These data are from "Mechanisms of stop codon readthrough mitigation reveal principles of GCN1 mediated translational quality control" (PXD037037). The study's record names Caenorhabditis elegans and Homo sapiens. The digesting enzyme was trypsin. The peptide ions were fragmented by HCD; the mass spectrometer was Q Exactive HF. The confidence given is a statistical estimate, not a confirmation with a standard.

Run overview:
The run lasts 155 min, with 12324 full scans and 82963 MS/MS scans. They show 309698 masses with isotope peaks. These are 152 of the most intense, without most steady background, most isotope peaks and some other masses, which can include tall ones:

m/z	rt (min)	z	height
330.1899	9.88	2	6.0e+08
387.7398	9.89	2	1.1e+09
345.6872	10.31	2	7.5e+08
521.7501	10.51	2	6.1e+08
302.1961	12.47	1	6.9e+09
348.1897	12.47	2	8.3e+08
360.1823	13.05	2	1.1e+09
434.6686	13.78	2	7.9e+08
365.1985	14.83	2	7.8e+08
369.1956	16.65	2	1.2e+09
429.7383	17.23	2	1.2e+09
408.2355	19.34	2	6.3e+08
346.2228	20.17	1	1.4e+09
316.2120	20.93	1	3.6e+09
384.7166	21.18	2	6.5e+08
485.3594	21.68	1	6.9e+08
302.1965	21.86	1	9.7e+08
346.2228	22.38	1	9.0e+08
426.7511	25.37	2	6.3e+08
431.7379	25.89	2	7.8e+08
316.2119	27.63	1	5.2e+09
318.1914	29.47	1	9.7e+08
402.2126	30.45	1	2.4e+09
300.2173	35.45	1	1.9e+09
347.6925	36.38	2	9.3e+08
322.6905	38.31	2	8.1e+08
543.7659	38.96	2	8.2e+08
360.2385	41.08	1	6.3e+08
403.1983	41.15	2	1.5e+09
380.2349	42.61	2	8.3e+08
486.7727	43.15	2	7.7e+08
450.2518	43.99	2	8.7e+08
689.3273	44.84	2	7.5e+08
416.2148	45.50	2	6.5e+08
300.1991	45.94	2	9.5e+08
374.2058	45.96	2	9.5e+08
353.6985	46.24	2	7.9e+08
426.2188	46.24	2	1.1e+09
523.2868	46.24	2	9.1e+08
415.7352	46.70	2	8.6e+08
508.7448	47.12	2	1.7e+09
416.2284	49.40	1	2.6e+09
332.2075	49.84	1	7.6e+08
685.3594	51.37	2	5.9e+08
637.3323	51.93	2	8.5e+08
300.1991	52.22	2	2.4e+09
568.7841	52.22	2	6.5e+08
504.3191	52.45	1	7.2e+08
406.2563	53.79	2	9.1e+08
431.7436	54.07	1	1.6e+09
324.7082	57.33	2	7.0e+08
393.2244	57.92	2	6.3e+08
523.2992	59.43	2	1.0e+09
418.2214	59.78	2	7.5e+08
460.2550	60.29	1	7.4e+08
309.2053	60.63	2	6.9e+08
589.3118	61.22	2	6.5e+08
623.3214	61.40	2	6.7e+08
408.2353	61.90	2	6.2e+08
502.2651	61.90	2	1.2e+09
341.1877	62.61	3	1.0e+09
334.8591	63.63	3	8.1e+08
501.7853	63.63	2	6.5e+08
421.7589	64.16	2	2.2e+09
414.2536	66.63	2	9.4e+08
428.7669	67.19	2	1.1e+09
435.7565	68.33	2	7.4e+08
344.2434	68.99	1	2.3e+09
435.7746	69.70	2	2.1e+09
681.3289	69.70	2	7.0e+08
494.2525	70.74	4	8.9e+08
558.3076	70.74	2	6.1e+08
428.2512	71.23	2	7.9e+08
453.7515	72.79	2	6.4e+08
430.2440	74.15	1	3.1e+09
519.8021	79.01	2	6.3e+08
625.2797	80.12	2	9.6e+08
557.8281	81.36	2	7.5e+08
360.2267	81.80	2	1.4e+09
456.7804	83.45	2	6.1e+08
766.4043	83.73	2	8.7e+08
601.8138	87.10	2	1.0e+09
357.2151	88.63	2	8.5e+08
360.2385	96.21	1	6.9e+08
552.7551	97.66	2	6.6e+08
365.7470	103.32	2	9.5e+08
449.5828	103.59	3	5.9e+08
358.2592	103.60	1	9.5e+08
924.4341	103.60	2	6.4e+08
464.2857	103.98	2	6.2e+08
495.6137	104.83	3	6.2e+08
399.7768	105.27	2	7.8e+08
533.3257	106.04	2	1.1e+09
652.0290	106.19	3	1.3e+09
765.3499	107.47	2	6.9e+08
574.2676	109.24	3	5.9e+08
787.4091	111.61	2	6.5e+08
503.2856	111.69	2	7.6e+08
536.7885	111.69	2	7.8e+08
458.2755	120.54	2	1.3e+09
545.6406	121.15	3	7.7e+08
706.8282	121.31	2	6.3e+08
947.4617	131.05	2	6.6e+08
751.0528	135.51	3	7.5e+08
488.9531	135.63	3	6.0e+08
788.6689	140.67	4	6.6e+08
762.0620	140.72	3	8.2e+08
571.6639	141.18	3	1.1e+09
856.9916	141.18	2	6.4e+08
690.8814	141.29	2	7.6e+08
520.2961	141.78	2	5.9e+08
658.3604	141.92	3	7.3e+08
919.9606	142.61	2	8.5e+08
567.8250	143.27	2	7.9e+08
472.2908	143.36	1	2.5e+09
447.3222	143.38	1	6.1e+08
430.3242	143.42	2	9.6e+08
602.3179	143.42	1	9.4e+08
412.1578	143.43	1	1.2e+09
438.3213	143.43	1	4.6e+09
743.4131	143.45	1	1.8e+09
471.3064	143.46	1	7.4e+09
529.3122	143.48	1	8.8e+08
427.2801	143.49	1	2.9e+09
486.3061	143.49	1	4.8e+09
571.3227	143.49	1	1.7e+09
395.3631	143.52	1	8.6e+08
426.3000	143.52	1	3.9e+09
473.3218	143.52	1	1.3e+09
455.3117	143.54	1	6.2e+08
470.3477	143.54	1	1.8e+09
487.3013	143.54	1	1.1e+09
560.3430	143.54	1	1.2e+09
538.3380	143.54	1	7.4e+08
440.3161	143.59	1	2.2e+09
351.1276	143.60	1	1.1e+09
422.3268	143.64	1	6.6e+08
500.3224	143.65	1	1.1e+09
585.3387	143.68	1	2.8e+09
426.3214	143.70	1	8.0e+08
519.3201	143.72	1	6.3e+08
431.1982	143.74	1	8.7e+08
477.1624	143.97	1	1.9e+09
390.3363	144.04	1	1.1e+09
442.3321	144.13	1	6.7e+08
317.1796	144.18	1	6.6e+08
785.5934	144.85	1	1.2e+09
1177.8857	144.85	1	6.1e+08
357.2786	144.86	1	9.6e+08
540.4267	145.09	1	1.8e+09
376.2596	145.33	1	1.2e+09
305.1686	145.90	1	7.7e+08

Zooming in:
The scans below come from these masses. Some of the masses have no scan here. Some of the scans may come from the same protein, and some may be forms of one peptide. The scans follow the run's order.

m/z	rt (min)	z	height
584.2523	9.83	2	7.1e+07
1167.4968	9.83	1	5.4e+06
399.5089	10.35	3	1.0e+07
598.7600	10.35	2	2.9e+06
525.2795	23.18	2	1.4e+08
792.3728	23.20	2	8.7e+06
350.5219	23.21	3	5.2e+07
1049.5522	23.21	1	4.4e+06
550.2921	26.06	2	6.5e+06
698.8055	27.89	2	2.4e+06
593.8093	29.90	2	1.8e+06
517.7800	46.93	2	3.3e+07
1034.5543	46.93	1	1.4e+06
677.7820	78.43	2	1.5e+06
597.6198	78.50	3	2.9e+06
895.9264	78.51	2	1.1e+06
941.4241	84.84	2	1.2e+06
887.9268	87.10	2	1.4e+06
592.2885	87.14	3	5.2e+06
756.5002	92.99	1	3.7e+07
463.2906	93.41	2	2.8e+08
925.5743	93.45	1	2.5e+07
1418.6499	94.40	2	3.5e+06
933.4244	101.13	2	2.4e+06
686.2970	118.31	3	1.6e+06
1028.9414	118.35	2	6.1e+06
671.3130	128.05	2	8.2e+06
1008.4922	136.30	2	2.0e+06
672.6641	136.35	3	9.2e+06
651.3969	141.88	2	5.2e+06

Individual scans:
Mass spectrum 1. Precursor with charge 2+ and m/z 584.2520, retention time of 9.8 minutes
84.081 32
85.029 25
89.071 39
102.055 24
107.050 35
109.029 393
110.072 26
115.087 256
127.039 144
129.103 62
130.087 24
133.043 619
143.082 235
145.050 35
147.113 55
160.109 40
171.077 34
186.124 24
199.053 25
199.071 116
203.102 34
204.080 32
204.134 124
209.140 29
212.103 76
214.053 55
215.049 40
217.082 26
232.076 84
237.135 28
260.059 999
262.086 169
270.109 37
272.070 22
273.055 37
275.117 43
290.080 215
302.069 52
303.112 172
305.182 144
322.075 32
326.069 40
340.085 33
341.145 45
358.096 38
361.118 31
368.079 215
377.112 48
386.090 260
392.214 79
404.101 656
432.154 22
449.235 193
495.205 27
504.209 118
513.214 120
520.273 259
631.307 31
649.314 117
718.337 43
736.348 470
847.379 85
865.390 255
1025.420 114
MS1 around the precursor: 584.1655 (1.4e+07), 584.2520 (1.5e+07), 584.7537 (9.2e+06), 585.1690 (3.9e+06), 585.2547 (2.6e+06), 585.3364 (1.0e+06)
Match: AAC[Carbamidomethyl]ESEAGSTGK
ID confidence: very strong
Lower-ranked matches: none close
Annotated peaks: [(133.043, "imm(C(cam))"), (736.348, "y8"), (520.273, "y6"), (115.087, "a2"), (865.390, "y9"), (143.082, "b2"), (449.235, "y5"), (303.112, "b3"), (305.182, "y3"), (204.134, "y2"), (513.214, "y10^2+"), (504.209, "y10-H2O^2+"), (649.314, "y7"), (1025.420, "y10"), (847.379, "y9-H2O"), (392.214, "y4"), (129.103, "y1-H2O"), (147.113, "y1"), (377.112, "C[Carbamidomethyl]ES internal"), (275.117, "a3"), (718.337, "y8-H2O"), (84.081, "imm(K-NH3)"), (631.307, "y7-H2O"), (361.118, "AC[Carbamidomethyl]E internal"), (102.055, "imm(E)"), (130.087, "y1-NH3"), (186.124, "y2-H2O"), (432.154, "b4")]

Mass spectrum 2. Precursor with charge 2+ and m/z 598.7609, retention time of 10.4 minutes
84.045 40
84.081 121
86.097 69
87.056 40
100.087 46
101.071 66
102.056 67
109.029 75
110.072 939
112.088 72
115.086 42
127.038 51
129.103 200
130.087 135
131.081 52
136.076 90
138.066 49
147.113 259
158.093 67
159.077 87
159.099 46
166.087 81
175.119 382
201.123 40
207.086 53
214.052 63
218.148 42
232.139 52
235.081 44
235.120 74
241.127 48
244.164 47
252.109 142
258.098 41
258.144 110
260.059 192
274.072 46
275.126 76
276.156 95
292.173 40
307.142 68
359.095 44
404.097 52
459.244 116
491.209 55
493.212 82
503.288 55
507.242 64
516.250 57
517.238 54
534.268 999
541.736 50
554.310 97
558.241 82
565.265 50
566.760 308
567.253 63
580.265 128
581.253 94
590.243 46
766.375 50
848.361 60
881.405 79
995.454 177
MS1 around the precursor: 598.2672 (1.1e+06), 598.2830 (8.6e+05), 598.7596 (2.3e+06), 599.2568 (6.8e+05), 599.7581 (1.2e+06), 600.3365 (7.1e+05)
Match: HNDM[Oxidation]EHLER
ID confidence: strong
Lower-ranked matches: none close
Annotated peaks: [(110.072, "imm(H)"), (175.119, "y1"), (566.760, "p-CH4SO^2+"), (995.454, "y8-CH4SO"), (252.109, "b2"), (554.310, "y4"), (881.405, "y7-CH4SO"), (112.088, "imm(R-NH3)"), (86.097, "imm(L/I)"), (158.093, "y1-NH3"), (102.056, "imm(E)"), (590.243, "p-NH3^2+"), (235.081, "b2-NH3"), (84.045, "imm(E-H2O)"), (87.056, "imm(N)")]

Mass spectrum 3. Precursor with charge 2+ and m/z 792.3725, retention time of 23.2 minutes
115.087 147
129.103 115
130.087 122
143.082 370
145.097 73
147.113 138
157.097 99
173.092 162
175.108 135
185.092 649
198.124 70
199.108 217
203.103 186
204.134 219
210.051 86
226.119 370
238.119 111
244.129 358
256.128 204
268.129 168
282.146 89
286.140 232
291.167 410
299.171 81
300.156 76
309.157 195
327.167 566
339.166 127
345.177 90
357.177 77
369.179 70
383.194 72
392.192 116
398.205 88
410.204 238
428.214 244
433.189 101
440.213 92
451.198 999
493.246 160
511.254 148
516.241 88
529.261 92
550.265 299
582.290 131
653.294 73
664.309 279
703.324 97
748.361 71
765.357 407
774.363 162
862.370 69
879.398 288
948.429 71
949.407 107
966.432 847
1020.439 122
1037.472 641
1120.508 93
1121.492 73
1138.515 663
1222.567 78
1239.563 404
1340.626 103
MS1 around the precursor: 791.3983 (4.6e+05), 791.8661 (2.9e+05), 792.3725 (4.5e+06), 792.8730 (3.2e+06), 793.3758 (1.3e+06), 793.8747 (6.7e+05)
Match: AATTTTASNTNVC[Carbamidomethyl]SGK
ID confidence: very strong
Lower-ranked matches: none close
Annotated peaks: [(451.198, "y4"), (966.432, "y9"), (1138.515, "y11"), (185.092, "TT-H2O internal"), (1037.472, "y10"), (327.167, "b4-H2O"), (291.167, "y3"), (765.357, "y7"), (1239.563, "y12"), (143.082, "b2"), (226.119, "b3-H2O"), (244.129, "b3"), (550.265, "y5"), (879.398, "y8"), (664.309, "y6"), (428.214, "b5-H2O"), (204.134, "y2"), (203.103, "TT internal"), (173.092, "AT internal"), (115.087, "a2"), (147.113, "y1"), (175.108, "TT-CO internal"), (130.087, "y1-NH3"), (1020.439, "y10-NH3"), (129.103, "y1-H2O"), (949.407, "y9-NH3"), (433.189, "y4-H2O"), (1120.508, "y11-H2O"), (529.261, "b6-H2O"), (345.177, "b4"), (145.097, "AT-CO internal"), (1121.492, "y11-NH3"), (948.429, "y9-H2O"), (862.370, "y8-NH3")]

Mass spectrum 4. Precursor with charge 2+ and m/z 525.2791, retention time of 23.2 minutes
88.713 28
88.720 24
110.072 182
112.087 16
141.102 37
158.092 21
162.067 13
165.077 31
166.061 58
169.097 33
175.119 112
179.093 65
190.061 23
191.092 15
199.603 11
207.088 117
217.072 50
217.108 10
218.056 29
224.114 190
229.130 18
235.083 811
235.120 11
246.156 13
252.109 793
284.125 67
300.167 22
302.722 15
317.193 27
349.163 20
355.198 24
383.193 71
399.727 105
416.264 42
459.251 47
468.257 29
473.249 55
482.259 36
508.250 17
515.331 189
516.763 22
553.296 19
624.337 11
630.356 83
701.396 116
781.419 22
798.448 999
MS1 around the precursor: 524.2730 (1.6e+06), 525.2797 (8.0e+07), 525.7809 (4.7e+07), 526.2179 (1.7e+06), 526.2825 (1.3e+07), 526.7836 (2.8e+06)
Match: NHPADVVAAR
ID confidence: very strong
Lower-ranked matches: none close
Annotated peaks: [(798.448, "y8"), (235.083, "b2-NH3"), (252.109, "b2"), (224.114, "a2"), (515.331, "y5"), (110.072, "imm(H)"), (701.396, "y7"), (175.119, "y1"), (399.727, "y8^2+"), (630.356, "y6"), (383.193, "PADV internal"), (284.125, "PAD internal"), (459.251, "y9-H2O^2+"), (416.264, "y4"), (141.102, "PA-CO internal"), (482.259, "PADVV internal"), (169.097, "PA internal"), (468.257, "y9^2+"), (317.193, "y3"), (516.763, "p-NH3^2+"), (781.419, "y8-NH3"), (300.167, "y3-NH3"), (158.092, "y1-NH3"), (349.163, "b3"), (553.296, "PADVVA internal"), (229.130, "y2-NH3"), (112.087, "imm(R-NH3)"), (246.156, "y2"), (235.120, "HP internal")]

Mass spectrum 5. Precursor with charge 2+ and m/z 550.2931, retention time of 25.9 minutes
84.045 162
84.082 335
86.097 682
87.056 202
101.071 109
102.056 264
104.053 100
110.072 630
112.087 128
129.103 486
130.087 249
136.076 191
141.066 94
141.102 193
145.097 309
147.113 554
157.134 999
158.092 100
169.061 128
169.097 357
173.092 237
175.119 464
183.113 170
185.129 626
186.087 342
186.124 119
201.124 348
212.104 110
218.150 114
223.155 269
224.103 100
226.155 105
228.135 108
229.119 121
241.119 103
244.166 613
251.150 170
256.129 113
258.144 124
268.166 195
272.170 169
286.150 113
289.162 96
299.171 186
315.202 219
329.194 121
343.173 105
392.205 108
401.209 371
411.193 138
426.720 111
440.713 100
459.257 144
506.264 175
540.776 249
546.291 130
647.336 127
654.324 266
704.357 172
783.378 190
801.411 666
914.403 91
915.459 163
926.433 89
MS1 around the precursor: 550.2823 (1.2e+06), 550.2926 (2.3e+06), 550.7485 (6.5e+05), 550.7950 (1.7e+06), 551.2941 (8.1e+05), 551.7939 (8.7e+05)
Match: AINPGTSGSPAK
ID confidence: very strong
Lower-ranked matches: none close
Annotated peaks: [(157.134, "a2"), (86.097, "imm(L/I)"), (801.411, "y9"), (185.129, "b2"), (147.113, "y1"), (129.103, "y1-H2O"), (401.209, "y9^2+"), (201.124, "y2-NH3"), (84.082, "imm(K-NH3)"), (130.087, "y1-NH3"), (315.202, "y3"), (87.056, "imm(N)"), (299.171, "b3"), (506.264, "y11-NH3^2+"), (704.357, "y8"), (915.459, "y10"), (459.257, "y5"), (546.291, "y6"), (647.336, "y7"), (218.150, "y2"), (256.129, "PGT internal"), (392.205, "y9-H2O^2+")]

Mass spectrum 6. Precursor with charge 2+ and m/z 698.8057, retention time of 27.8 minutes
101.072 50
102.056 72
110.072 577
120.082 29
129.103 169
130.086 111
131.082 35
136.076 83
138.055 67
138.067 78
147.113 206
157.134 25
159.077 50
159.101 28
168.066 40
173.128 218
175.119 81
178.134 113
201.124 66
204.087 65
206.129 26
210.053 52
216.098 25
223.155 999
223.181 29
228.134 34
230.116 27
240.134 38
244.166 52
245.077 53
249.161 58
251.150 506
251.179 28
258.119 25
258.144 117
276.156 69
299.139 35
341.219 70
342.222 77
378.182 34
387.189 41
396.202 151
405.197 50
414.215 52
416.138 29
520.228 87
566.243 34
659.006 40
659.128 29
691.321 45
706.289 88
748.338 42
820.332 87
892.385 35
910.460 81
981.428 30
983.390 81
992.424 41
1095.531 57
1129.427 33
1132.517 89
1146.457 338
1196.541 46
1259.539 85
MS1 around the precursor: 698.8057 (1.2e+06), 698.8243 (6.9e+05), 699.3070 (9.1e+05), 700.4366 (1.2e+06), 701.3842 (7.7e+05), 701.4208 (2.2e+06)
Match: HIYYNGEDEEK
ID confidence: very strong
Lower-ranked matches: none close
Annotated peaks: [(223.155, "a2"), (110.072, "imm(H)"), (251.150, "b2"), (1146.457, "y9"), (147.113, "y1"), (129.103, "y1-H2O"), (396.202, "b3-H2O"), (258.144, "y2-H2O"), (130.086, "y1-NH3"), (706.289, "y6"), (520.228, "y4"), (820.332, "y7"), (1259.539, "y10"), (136.076, "imm(Y)"), (983.390, "y8"), (102.056, "imm(E)"), (276.156, "y2"), (245.077, "ED internal"), (414.215, "b3"), (405.197, "y3"), (691.321, "b5"), (748.338, "b6"), (387.189, "y3-H2O"), (992.424, "b8"), (1129.427, "y9-NH3"), (416.138, "NGED internal")]

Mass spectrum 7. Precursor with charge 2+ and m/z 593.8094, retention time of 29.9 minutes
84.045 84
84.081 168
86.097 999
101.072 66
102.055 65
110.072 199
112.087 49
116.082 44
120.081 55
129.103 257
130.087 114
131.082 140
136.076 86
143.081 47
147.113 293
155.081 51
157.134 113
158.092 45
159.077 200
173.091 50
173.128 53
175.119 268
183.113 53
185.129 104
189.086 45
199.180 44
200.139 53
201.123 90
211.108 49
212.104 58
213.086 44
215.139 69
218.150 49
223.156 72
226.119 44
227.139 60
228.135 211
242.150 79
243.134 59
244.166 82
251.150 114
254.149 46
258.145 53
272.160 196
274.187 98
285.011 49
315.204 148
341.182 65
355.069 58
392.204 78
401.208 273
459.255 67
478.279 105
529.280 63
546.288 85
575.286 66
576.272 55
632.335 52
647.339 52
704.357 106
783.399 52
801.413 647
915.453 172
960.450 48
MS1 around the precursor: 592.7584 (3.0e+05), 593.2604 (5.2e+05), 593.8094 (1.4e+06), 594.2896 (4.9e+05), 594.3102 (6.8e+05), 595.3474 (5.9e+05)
Against scan 5, the neutral mass is about 87.03 Da heavier. Recurring here: that scan's y3, y5, y6, y7, y8, y9, y9^2+ and y10. Shifted by that mass: that scan's b2 to 272.160 (b3 here).
Match: SAINPGTSGSPAK
ID confidence: very strong
Lower-ranked matches: none close
Annotated peaks: [(86.097, "imm(L/I)"), (801.413, "y9"), (147.113, "y1"), (401.208, "y9^2+"), (129.103, "y1-H2O"), (228.135, "IN internal"), (159.077, "b2"), (272.160, "b3"), (915.453, "y10"), (84.081, "imm(K-NH3)"), (315.204, "y3"), (131.082, "a2"), (130.087, "y1-NH3"), (157.134, "AI-CO internal"), (704.357, "y8"), (185.129, "AI internal"), (201.123, "y2-NH3"), (546.288, "y6"), (244.166, "a3"), (392.204, "y9-H2O^2+"), (459.255, "y5"), (212.104, "NP internal"), (200.139, "y2-H2O"), (647.339, "y7"), (783.399, "y9-H2O"), (155.081, "PG internal"), (218.150, "y2"), (254.149, "b3-H2O"), (189.086, "TS internal")]

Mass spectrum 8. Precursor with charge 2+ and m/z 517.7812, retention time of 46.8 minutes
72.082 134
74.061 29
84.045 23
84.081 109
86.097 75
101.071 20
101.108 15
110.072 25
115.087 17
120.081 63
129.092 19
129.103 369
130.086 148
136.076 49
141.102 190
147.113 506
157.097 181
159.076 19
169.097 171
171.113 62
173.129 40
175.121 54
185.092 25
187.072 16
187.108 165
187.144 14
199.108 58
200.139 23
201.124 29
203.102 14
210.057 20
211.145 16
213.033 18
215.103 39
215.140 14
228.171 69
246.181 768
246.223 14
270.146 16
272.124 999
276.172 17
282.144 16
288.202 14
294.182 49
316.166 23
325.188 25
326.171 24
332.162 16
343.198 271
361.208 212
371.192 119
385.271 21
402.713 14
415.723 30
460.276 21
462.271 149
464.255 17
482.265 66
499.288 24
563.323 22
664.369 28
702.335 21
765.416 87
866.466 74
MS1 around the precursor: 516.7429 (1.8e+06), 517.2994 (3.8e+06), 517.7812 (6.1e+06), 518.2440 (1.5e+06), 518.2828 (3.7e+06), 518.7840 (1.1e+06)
Match: APTTTTPAFK
ID confidence: very strong
Lower-ranked matches: none close
Annotated peaks: [(147.113, "y1"), (129.103, "y1-H2O"), (343.198, "a4"), (141.102, "a2"), (169.097, "b2"), (462.271, "y4"), (130.086, "y1-NH3"), (371.192, "b4"), (84.081, "imm(K-NH3)"), (765.416, "y7"), (866.466, "y8"), (482.265, "y9^2+"), (120.081, "imm(F)"), (294.182, "y2"), (74.061, "imm(T)"), (664.369, "y6"), (316.166, "PAF internal"), (563.323, "y5"), (276.172, "y2-H2O"), (270.146, "b3"), (101.108, "imm(K)")]

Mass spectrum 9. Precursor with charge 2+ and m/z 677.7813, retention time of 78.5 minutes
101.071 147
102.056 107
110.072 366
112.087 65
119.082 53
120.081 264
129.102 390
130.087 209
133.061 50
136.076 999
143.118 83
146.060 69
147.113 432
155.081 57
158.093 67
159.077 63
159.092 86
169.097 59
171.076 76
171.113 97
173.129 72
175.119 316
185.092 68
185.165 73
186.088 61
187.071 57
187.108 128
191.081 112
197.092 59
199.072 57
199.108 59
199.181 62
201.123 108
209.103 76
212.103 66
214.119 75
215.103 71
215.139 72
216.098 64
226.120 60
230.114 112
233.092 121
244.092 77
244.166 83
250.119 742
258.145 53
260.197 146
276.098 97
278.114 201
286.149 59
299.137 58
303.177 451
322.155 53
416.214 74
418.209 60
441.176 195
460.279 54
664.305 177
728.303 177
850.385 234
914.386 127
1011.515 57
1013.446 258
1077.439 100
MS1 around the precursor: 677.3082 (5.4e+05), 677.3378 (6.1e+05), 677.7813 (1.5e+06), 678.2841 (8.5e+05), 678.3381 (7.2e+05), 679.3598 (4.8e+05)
Match: NYYWYM[Oxidation]DQR
ID confidence: very strong
Lower-ranked matches: none close
Annotated peaks: [(136.076, "imm(Y)"), (250.119, "a2"), (303.177, "y2"), (175.119, "y1"), (1013.446, "y7-CH4SO"), (850.385, "y6-CH4SO"), (278.114, "b2"), (441.176, "b3"), (664.305, "y5-CH4SO"), (728.303, "y5"), (101.071, "imm(Q)"), (914.386, "y6"), (1077.439, "y7"), (159.092, "imm(W)"), (158.093, "y1-NH3"), (112.087, "imm(R-NH3)"), (418.209, "y3"), (286.149, "y2-NH3")]

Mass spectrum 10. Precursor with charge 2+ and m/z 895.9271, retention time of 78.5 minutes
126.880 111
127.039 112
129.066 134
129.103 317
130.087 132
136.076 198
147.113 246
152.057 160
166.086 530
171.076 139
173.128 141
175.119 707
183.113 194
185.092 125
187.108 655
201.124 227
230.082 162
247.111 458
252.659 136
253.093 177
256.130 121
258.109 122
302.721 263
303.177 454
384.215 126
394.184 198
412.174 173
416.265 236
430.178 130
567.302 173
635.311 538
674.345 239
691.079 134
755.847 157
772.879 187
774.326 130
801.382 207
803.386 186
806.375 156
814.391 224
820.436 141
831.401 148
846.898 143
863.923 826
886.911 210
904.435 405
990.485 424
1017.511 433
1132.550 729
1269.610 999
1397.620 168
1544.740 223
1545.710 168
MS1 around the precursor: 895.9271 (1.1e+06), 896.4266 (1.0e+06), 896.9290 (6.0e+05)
Match: VM[Oxidation]FQHDLTEEEIQR
ID confidence: very strong
Lower-ranked matches: none close
Annotated peaks: [(1269.610, "y10"), (863.923, "p-CH4SO^2+"), (1132.550, "y9"), (175.119, "y1"), (635.311, "y10^2+"), (247.111, "b2"), (303.177, "y2"), (1017.511, "y8"), (904.435, "y7"), (674.345, "y5"), (416.265, "y3"), (1544.740, "y12"), (886.911, "p-H2O^2+"), (394.184, "b3"), (183.113, "b2-CH4SO"), (772.879, "y12^2+"), (803.386, "y6"), (253.093, "HD internal"), (774.326, "b6")]

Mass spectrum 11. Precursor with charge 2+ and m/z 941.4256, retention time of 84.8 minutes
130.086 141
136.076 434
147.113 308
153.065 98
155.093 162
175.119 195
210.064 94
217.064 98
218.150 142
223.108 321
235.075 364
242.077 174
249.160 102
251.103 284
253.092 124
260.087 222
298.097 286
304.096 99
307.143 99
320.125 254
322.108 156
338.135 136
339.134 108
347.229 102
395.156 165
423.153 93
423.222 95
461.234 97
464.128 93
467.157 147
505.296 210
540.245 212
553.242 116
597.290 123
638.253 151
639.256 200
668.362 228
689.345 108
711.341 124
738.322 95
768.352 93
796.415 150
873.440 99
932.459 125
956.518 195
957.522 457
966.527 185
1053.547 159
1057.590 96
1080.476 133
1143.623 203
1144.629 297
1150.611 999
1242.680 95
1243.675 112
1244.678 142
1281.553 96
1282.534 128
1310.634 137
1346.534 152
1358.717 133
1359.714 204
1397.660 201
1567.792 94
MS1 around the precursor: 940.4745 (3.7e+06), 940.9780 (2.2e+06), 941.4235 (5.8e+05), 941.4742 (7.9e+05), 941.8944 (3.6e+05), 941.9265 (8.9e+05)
Match: SYSM[Oxidation]SC[Carbamidomethyl]PSGLQYSASLK
ID confidence: very strong
Lower-ranked matches: none close
Annotated peaks: [(1150.611, "y11"), (136.076, "imm(Y)"), (223.108, "a2"), (147.113, "y1"), (251.103, "b2"), (320.125, "b3-H2O"), (668.362, "y6"), (505.296, "y5"), (966.527, "y9"), (322.108, "SM[Oxidation]S internal"), (796.415, "y7"), (467.157, "b4-H2O"), (130.086, "y1-NH3"), (1310.634, "y12"), (338.135, "b3"), (347.229, "y3"), (304.096, "SM[Oxidation]S-H2O internal")]

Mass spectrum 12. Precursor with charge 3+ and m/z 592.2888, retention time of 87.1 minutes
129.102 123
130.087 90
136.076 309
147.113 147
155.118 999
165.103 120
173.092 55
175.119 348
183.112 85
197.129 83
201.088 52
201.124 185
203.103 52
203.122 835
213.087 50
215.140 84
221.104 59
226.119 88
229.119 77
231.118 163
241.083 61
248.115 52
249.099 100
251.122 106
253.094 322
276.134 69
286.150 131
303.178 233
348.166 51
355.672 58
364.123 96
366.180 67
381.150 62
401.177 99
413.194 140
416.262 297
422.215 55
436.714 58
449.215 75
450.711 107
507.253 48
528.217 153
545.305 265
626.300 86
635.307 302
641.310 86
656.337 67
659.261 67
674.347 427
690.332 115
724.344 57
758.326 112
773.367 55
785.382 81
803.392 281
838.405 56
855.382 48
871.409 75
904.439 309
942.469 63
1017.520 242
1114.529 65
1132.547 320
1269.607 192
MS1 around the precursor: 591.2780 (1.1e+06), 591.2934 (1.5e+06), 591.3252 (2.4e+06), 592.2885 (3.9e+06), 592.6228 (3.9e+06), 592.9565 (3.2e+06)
Against scan 10, the neutral mass is about 16.00 Da lighter. Recurring here: scan 10's y3, y5, y6, y7, y8, y9, y10 and y10^2+. Moved by the same mass: scan 10's b2 to 231.118, b6 to 758.326.
Match: VMFQHDLTEEEIQR
ID confidence: very strong
Lower-ranked matches: none close
Annotated peaks: [(203.122, "a2"), (674.347, "y5"), (175.119, "y1"), (253.094, "HD internal"), (1132.547, "y9"), (904.439, "y7"), (635.307, "y10^2+"), (416.262, "y3"), (803.392, "y6"), (545.305, "y4"), (1017.520, "y8"), (303.178, "y2"), (1269.607, "y10"), (201.124, "DL-CO internal"), (231.118, "b2"), (528.217, "FQHD internal"), (413.194, "FQH internal"), (286.150, "y2-NH3"), (690.332, "y11-H2O^2+"), (758.326, "b6"), (626.300, "y10-H2O^2+"), (215.140, "LT internal"), (197.129, "LT-H2O internal"), (785.382, "y6-H2O"), (229.119, "DL internal"), (871.409, "b7"), (276.134, "FQ internal"), (366.180, "HDL internal"), (656.337, "y5-H2O"), (1114.529, "y9-H2O"), (381.150, "QHD internal")]

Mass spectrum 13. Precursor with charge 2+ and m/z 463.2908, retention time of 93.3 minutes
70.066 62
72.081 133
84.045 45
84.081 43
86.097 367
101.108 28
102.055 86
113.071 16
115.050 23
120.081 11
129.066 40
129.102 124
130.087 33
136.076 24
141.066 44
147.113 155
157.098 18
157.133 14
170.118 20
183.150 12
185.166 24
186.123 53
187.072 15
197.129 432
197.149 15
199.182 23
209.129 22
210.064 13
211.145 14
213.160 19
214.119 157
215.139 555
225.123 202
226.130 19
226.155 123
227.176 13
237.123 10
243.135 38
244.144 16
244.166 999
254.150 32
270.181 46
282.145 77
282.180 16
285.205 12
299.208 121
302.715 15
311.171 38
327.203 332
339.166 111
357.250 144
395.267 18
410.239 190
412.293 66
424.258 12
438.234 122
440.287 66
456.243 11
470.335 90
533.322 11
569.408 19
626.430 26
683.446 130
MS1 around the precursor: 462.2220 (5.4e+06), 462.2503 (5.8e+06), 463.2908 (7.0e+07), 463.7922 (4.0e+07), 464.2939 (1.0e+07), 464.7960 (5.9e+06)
Match: ELGGVIIPK
ID confidence: very strong
Lower-ranked matches: none close
Annotated peaks: [(244.166, "y2"), (215.139, "a2"), (86.097, "imm(L/I)"), (327.203, "LGGV internal"), (225.123, "b2-H2O"), (214.119, "GGV internal"), (147.113, "y1"), (357.250, "y3"), (72.081, "imm(V)"), (683.446, "y7"), (129.102, "y1-H2O"), (226.155, "y2-H2O"), (438.234, "b5-H2O"), (339.166, "b4-H2O"), (470.335, "y4"), (102.055, "a1"), (282.145, "b3-H2O"), (70.066, "imm(P)"), (270.181, "GVI internal"), (84.045, "imm(E-H2O)"), (84.081, "imm(K-NH3)"), (243.135, "b2"), (130.087, "y1-NH3"), (101.108, "imm(K)"), (626.430, "y6"), (185.166, "VI-CO internal"), (199.182, "II-CO internal"), (115.050, "GG internal"), (213.160, "VI internal"), (569.408, "y5"), (157.098, "GV internal"), (211.145, "IP internal"), (227.176, "II internal"), (285.205, "y5^2+"), (183.150, "IP-CO internal"), (456.243, "b5")]

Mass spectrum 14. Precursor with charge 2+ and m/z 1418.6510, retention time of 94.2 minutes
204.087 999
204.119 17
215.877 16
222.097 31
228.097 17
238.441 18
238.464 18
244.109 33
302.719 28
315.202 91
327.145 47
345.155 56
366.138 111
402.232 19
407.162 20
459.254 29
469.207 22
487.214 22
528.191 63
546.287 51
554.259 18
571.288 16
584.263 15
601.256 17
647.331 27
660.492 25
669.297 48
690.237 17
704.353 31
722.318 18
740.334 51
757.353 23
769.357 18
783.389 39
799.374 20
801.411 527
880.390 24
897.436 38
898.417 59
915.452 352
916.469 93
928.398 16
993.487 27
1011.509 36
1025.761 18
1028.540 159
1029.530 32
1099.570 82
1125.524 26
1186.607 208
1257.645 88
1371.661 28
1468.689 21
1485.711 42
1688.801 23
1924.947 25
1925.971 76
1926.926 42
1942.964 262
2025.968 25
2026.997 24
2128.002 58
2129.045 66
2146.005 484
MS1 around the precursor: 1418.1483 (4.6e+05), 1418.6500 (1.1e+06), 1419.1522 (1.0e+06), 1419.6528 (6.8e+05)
Match: GWTLNN[Glycan:HexNAc2Hex3]ASAINPGTSGSPAK at M+1
ID confidence: strong
Lower-ranked matches: none close
Annotated peaks: [(204.087, "HexNAc"), (801.411, "y9"), (2146.005, "Y1"), (915.452, "y10"), (1942.964, "Y0"), (1186.607, "y13"), (1028.540, "y11"), (366.138, "HexHexNAc"), (315.202, "y3"), (1257.645, "y14"), (1099.570, "y12"), (528.191, "Hex2HexNAc"), (898.417, "b9-NH3"), (345.155, "b3"), (740.334, "b7-NH3"), (546.287, "y6"), (669.297, "b6-NH3"), (327.145, "b3-H2O"), (1485.711, "y16"), (783.389, "y9-H2O"), (897.436, "b9-H2O"), (1011.509, "b10-NH3"), (244.109, "b2"), (704.353, "y8"), (459.254, "y5"), (1371.661, "y15"), (647.331, "y7"), (1125.524, "b11-NH3"), (757.353, "b7"), (487.214, "PGTSGS internal"), (1468.689, "y16-NH3"), (402.232, "y4")]

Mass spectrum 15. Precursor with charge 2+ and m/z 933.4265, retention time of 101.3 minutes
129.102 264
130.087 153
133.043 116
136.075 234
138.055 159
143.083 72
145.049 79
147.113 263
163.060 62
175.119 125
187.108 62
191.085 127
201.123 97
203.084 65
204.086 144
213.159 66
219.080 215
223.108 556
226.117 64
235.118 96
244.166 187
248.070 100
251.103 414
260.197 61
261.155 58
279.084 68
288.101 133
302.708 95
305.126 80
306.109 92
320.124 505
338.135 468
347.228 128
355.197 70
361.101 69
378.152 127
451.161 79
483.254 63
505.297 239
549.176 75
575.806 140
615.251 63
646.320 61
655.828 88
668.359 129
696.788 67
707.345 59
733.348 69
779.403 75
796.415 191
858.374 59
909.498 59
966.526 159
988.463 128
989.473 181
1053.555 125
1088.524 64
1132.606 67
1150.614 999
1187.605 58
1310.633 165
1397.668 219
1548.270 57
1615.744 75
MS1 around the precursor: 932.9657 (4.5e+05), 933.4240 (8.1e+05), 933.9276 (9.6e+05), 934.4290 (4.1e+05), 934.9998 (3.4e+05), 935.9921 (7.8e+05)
Against scan 11, the neutral mass is about 16.00 Da lighter. The peaks in common include scan 11's y1, y3, y5, y6, y7, y9, y11 and y12.
Match: SYSMSC[Carbamidomethyl]PSGLQYSASLK
ID confidence: very strong
Lower-ranked matches: none close
Annotated peaks: [(1150.614, "y11"), (223.108, "a2"), (320.124, "b3-H2O"), (338.135, "b3"), (251.103, "b2"), (129.102, "y1-H2O"), (147.113, "y1"), (505.297, "y5"), (136.075, "imm(Y)"), (1397.668, "y13"), (219.080, "SM internal"), (796.415, "y7"), (1310.633, "y12"), (966.526, "y9"), (130.087, "y1-NH3"), (575.806, "y11^2+"), (288.101, "SMS-H2O internal"), (668.359, "y6"), (347.228, "y3"), (191.085, "SM-CO internal"), (1053.555, "y10"), (133.043, "imm(C(cam))"), (248.070, "SC[Carbamidomethyl] internal"), (201.123, "SL internal"), (306.109, "SMS internal"), (655.828, "y12^2+"), (451.161, "b4-H2O"), (1615.744, "y15"), (355.197, "PSGL internal"), (1132.606, "y11-H2O"), (483.254, "PSGLQ internal"), (260.197, "y2"), (646.320, "PSGLQY internal"), (909.498, "y8")]

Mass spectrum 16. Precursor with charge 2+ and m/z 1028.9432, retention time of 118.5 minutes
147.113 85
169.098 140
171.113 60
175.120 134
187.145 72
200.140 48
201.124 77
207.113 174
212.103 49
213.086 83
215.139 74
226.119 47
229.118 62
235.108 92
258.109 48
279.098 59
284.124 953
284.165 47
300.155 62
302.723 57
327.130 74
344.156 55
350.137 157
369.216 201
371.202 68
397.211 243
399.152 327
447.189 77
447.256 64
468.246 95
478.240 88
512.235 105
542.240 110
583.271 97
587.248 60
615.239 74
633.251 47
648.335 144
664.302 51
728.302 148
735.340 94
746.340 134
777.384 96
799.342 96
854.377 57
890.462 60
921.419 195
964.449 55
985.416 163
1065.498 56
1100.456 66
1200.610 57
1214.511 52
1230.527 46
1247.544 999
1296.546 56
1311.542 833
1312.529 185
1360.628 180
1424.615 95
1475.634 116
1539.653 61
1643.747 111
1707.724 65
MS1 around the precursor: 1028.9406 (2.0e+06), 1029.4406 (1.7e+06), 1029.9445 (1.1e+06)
Match: AYDPADLPNDWAGEGM[Oxidation]YR
ID confidence: very strong
Lower-ranked matches: none close
Annotated peaks: [(1247.544, "y11-CH4SO"), (284.124, "DPA internal"), (1311.542, "y11"), (399.152, "DPAD internal"), (397.211, "PADL internal"), (921.419, "y8-CH4SO"), (1312.529, "b12-NH3"), (1360.628, "y12-CH4SO"), (207.113, "a2"), (985.416, "y8"), (350.137, "b3"), (728.302, "y6"), (175.120, "y1"), (746.340, "b7"), (1643.747, "y15-CH4SO"), (542.240, "y4"), (799.342, "y7"), (1424.615, "y12"), (735.340, "y7-CH4SO"), (235.108, "b2"), (478.240, "y4-CH4SO"), (447.189, "b4"), (615.239, "b6-H2O"), (327.130, "PND internal"), (1100.456, "y9"), (1707.724, "y15"), (300.155, "ADL internal"), (1539.653, "y13"), (854.377, "y15^2+"), (1214.511, "y10"), (664.302, "y6-CH4SO"), (258.109, "AGE internal"), (633.251, "b6")]

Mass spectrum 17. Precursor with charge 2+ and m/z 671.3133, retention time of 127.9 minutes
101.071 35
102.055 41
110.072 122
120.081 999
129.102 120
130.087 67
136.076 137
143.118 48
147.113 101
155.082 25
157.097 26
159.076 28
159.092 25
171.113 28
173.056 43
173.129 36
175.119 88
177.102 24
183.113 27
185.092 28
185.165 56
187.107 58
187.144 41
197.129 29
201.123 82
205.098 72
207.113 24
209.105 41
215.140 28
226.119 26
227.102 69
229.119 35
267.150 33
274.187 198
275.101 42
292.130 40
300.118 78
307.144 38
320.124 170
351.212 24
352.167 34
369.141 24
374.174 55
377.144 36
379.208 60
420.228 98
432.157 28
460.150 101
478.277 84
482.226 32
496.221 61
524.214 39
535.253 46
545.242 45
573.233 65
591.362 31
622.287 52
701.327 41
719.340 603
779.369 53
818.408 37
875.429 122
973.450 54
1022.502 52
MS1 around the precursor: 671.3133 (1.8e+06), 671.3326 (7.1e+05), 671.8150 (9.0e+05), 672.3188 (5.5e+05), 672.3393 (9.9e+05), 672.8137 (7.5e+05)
Match: DGFFGVPSDC[Carbamidomethyl]LK
ID confidence: very strong
Lower-ranked matches: none close
Annotated peaks: [(120.081, "imm(F)"), (719.340, "y6"), (320.124, "b3"), (875.429, "y8"), (129.102, "y1-H2O"), (147.113, "y1"), (460.150, "PSDC[Carbamidomethyl] internal"), (420.228, "y3"), (300.118, "PSD internal"), (205.098, "GF internal"), (130.087, "y1-NH3"), (573.233, "PSDC[Carbamidomethyl]L internal"), (496.221, "a5"), (1022.502, "y9"), (622.287, "y5"), (535.253, "y4"), (173.056, "b2"), (701.327, "y6-H2O"), (292.130, "a3"), (524.214, "b5"), (818.408, "y7"), (352.167, "GFF internal"), (197.129, "VP internal"), (185.092, "PS internal"), (157.097, "GV internal"), (177.102, "GF-CO internal")]

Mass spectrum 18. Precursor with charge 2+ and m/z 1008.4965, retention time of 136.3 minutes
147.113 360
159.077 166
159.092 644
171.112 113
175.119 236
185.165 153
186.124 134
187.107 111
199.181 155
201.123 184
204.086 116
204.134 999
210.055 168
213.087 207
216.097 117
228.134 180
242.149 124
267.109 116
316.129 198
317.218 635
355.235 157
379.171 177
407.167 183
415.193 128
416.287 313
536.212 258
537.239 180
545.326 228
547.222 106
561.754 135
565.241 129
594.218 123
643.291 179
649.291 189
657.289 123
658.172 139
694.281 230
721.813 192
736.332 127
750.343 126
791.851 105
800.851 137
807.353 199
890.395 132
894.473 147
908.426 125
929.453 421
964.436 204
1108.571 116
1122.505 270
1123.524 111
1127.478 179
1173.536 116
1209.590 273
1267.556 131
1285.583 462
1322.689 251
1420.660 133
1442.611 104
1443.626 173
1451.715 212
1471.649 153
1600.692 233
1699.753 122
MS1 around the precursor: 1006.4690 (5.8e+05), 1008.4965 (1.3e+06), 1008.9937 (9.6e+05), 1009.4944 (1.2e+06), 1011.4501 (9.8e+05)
Match: SAPDGHELTVDYWEVIGK
ID confidence: very strong
Lower-ranked matches: none close
Annotated peaks: [(204.134, "y2"), (159.092, "imm(W)"), (317.218, "y3"), (1285.583, "b12"), (929.453, "y16^2+"), (147.113, "y1"), (416.287, "y4"), (1122.505, "b11"), (536.212, "PDGHE internal"), (1322.689, "y11"), (1600.692, "b14"), (694.281, "b7"), (545.326, "y5"), (1451.715, "y12"), (213.087, "PD internal"), (807.353, "b8"), (316.129, "WE internal"), (649.291, "PDGHEL internal"), (201.123, "TV internal"), (407.167, "PDGH internal"), (537.239, "a6"), (228.134, "a3"), (643.291, "b12^2+"), (159.077, "b2"), (1471.649, "b13"), (894.473, "y7"), (800.851, "b14^2+"), (561.754, "b11^2+"), (186.124, "y2-H2O"), (890.395, "b9-H2O"), (1267.556, "b12-H2O"), (565.241, "b6"), (736.332, "b13^2+"), (908.426, "b9"), (594.218, "DYWE internal"), (1699.753, "b15"), (267.109, "HE internal"), (1108.571, "y9"), (171.112, "IG internal"), (187.107, "y2-NH3"), (547.222, "b6-H2O"), (791.851, "b14-H2O^2+")]

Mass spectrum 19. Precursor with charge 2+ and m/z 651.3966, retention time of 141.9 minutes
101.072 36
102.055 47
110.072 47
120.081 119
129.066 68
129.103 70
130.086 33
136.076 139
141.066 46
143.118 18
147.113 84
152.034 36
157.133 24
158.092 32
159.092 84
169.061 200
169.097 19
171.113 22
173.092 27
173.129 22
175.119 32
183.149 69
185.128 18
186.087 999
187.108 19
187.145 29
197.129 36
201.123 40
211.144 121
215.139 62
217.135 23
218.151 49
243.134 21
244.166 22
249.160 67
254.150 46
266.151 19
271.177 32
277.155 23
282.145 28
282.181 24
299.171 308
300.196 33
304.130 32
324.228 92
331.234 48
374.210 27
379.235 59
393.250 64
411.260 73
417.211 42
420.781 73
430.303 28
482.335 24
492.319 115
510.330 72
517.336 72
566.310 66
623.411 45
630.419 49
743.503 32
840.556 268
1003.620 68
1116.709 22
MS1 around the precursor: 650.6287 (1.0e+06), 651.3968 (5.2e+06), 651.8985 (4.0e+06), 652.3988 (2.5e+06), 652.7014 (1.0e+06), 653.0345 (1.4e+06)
Match: GQLYPLISVIAK
ID confidence: very strong
Lower-ranked matches: none close
Annotated peaks: [(186.087, "b2"), (299.171, "b3"), (840.556, "y8"), (169.061, "b2-NH3"), (136.076, "imm(Y)"), (211.144, "PL internal"), (324.228, "PLI internal"), (147.113, "y1"), (420.781, "y8^2+"), (411.260, "PLIS internal"), (510.330, "PLISV internal"), (517.336, "y5"), (129.103, "y1-H2O"), (183.149, "PL-CO internal"), (1003.620, "y9"), (249.160, "LY-CO internal"), (630.419, "y6"), (218.151, "y2"), (331.234, "y3"), (623.411, "PLISVI internal"), (201.123, "y2-NH3"), (101.072, "imm(Q)"), (130.086, "y1-NH3"), (271.177, "a3"), (743.503, "y7"), (158.092, "a2"), (282.145, "b3-NH3"), (430.303, "y4"), (374.210, "LYP internal"), (157.133, "IA-CO internal"), (277.155, "LY internal"), (1116.709, "y10"), (169.097, "SV-H2O internal"), (187.108, "SV internal"), (185.128, "IA internal")]

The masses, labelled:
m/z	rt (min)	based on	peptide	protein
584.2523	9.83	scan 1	AAC[Carbamidomethyl]ESEAGSTGK	cht-1
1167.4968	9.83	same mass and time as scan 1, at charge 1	AAC[Carbamidomethyl]ESEAGSTGK	cht-1
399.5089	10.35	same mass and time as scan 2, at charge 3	HNDM[Oxidation]EHLER	sptl-1
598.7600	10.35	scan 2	HNDM[Oxidation]EHLER	sptl-1
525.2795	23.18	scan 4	NHPADVVAAR	cht-1
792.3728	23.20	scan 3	AATTTTASNTNVC[Carbamidomethyl]SGK	cht-1
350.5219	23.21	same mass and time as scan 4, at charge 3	NHPADVVAAR	cht-1
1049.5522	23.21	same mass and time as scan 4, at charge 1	NHPADVVAAR	cht-1
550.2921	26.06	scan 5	AINPGTSGSPAK	cht-1
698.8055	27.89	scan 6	HIYYNGEDEEK	sptl-1
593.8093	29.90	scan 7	SAINPGTSGSPAK	cht-1
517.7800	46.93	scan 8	APTTTTPAFK	cht-1
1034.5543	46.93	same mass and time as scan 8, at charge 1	APTTTTPAFK	cht-1
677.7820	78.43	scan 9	NYYWYM[Oxidation]DQR	nars-1
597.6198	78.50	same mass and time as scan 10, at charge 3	VM[Oxidation]FQHDLTEEEIQR	sptl-1
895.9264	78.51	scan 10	VM[Oxidation]FQHDLTEEEIQR	sptl-1
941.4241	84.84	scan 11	SYSM[Oxidation]SC[Carbamidomethyl]PSGLQYSASLK	cht-1
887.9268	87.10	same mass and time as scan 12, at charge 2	VMFQHDLTEEEIQR	sptl-1
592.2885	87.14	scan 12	VMFQHDLTEEEIQR	sptl-1
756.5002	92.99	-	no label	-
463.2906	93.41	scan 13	ELGGVIIPK	cht-1
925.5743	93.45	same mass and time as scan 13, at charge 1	ELGGVIIPK	cht-1
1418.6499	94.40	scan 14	GWTLNN[Glycan:HexNAc2Hex3]ASAINPGTSGSPAK at M+1	cht-1
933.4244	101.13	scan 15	SYSMSC[Carbamidomethyl]PSGLQYSASLK	cht-1
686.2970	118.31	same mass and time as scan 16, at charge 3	AYDPADLPNDWAGEGM[Oxidation]YR	cht-1
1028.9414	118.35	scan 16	AYDPADLPNDWAGEGM[Oxidation]YR	cht-1
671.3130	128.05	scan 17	DGFFGVPSDC[Carbamidomethyl]LK	cht-1
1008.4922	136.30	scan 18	SAPDGHELTVDYWEVIGK	nars-1
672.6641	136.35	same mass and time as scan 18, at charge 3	SAPDGHELTVDYWEVIGK	nars-1
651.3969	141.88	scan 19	GQLYPLISVIAK	cht-1

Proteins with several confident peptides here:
- Scans 1, 3, 4, 5, 7, 8, 11, 13, 14, 15, 16, 17 and 19: 12 peptides of Probable endochitinase (cht-1, Q11174). These scans cover residues 27-36, 100-117, 199-210, 305-324, 410-430, 469-484, 506-522, 556-565 and 569-580 of its 617 residues.
- Scans 2, 6, 10 and 12: 3 peptides of Serine palmitoyltransferase 1 (sptl-1, P91079). These scans cover residues 199-207, 386-396 and 433-446 of its 458 residues.
- Scans 9 and 18: 2 peptides of Asparagine--tRNA ligase, cytoplasmic (nars-1, Q19722). These scans cover residues 189-206 and 495-503 of its 545 residues.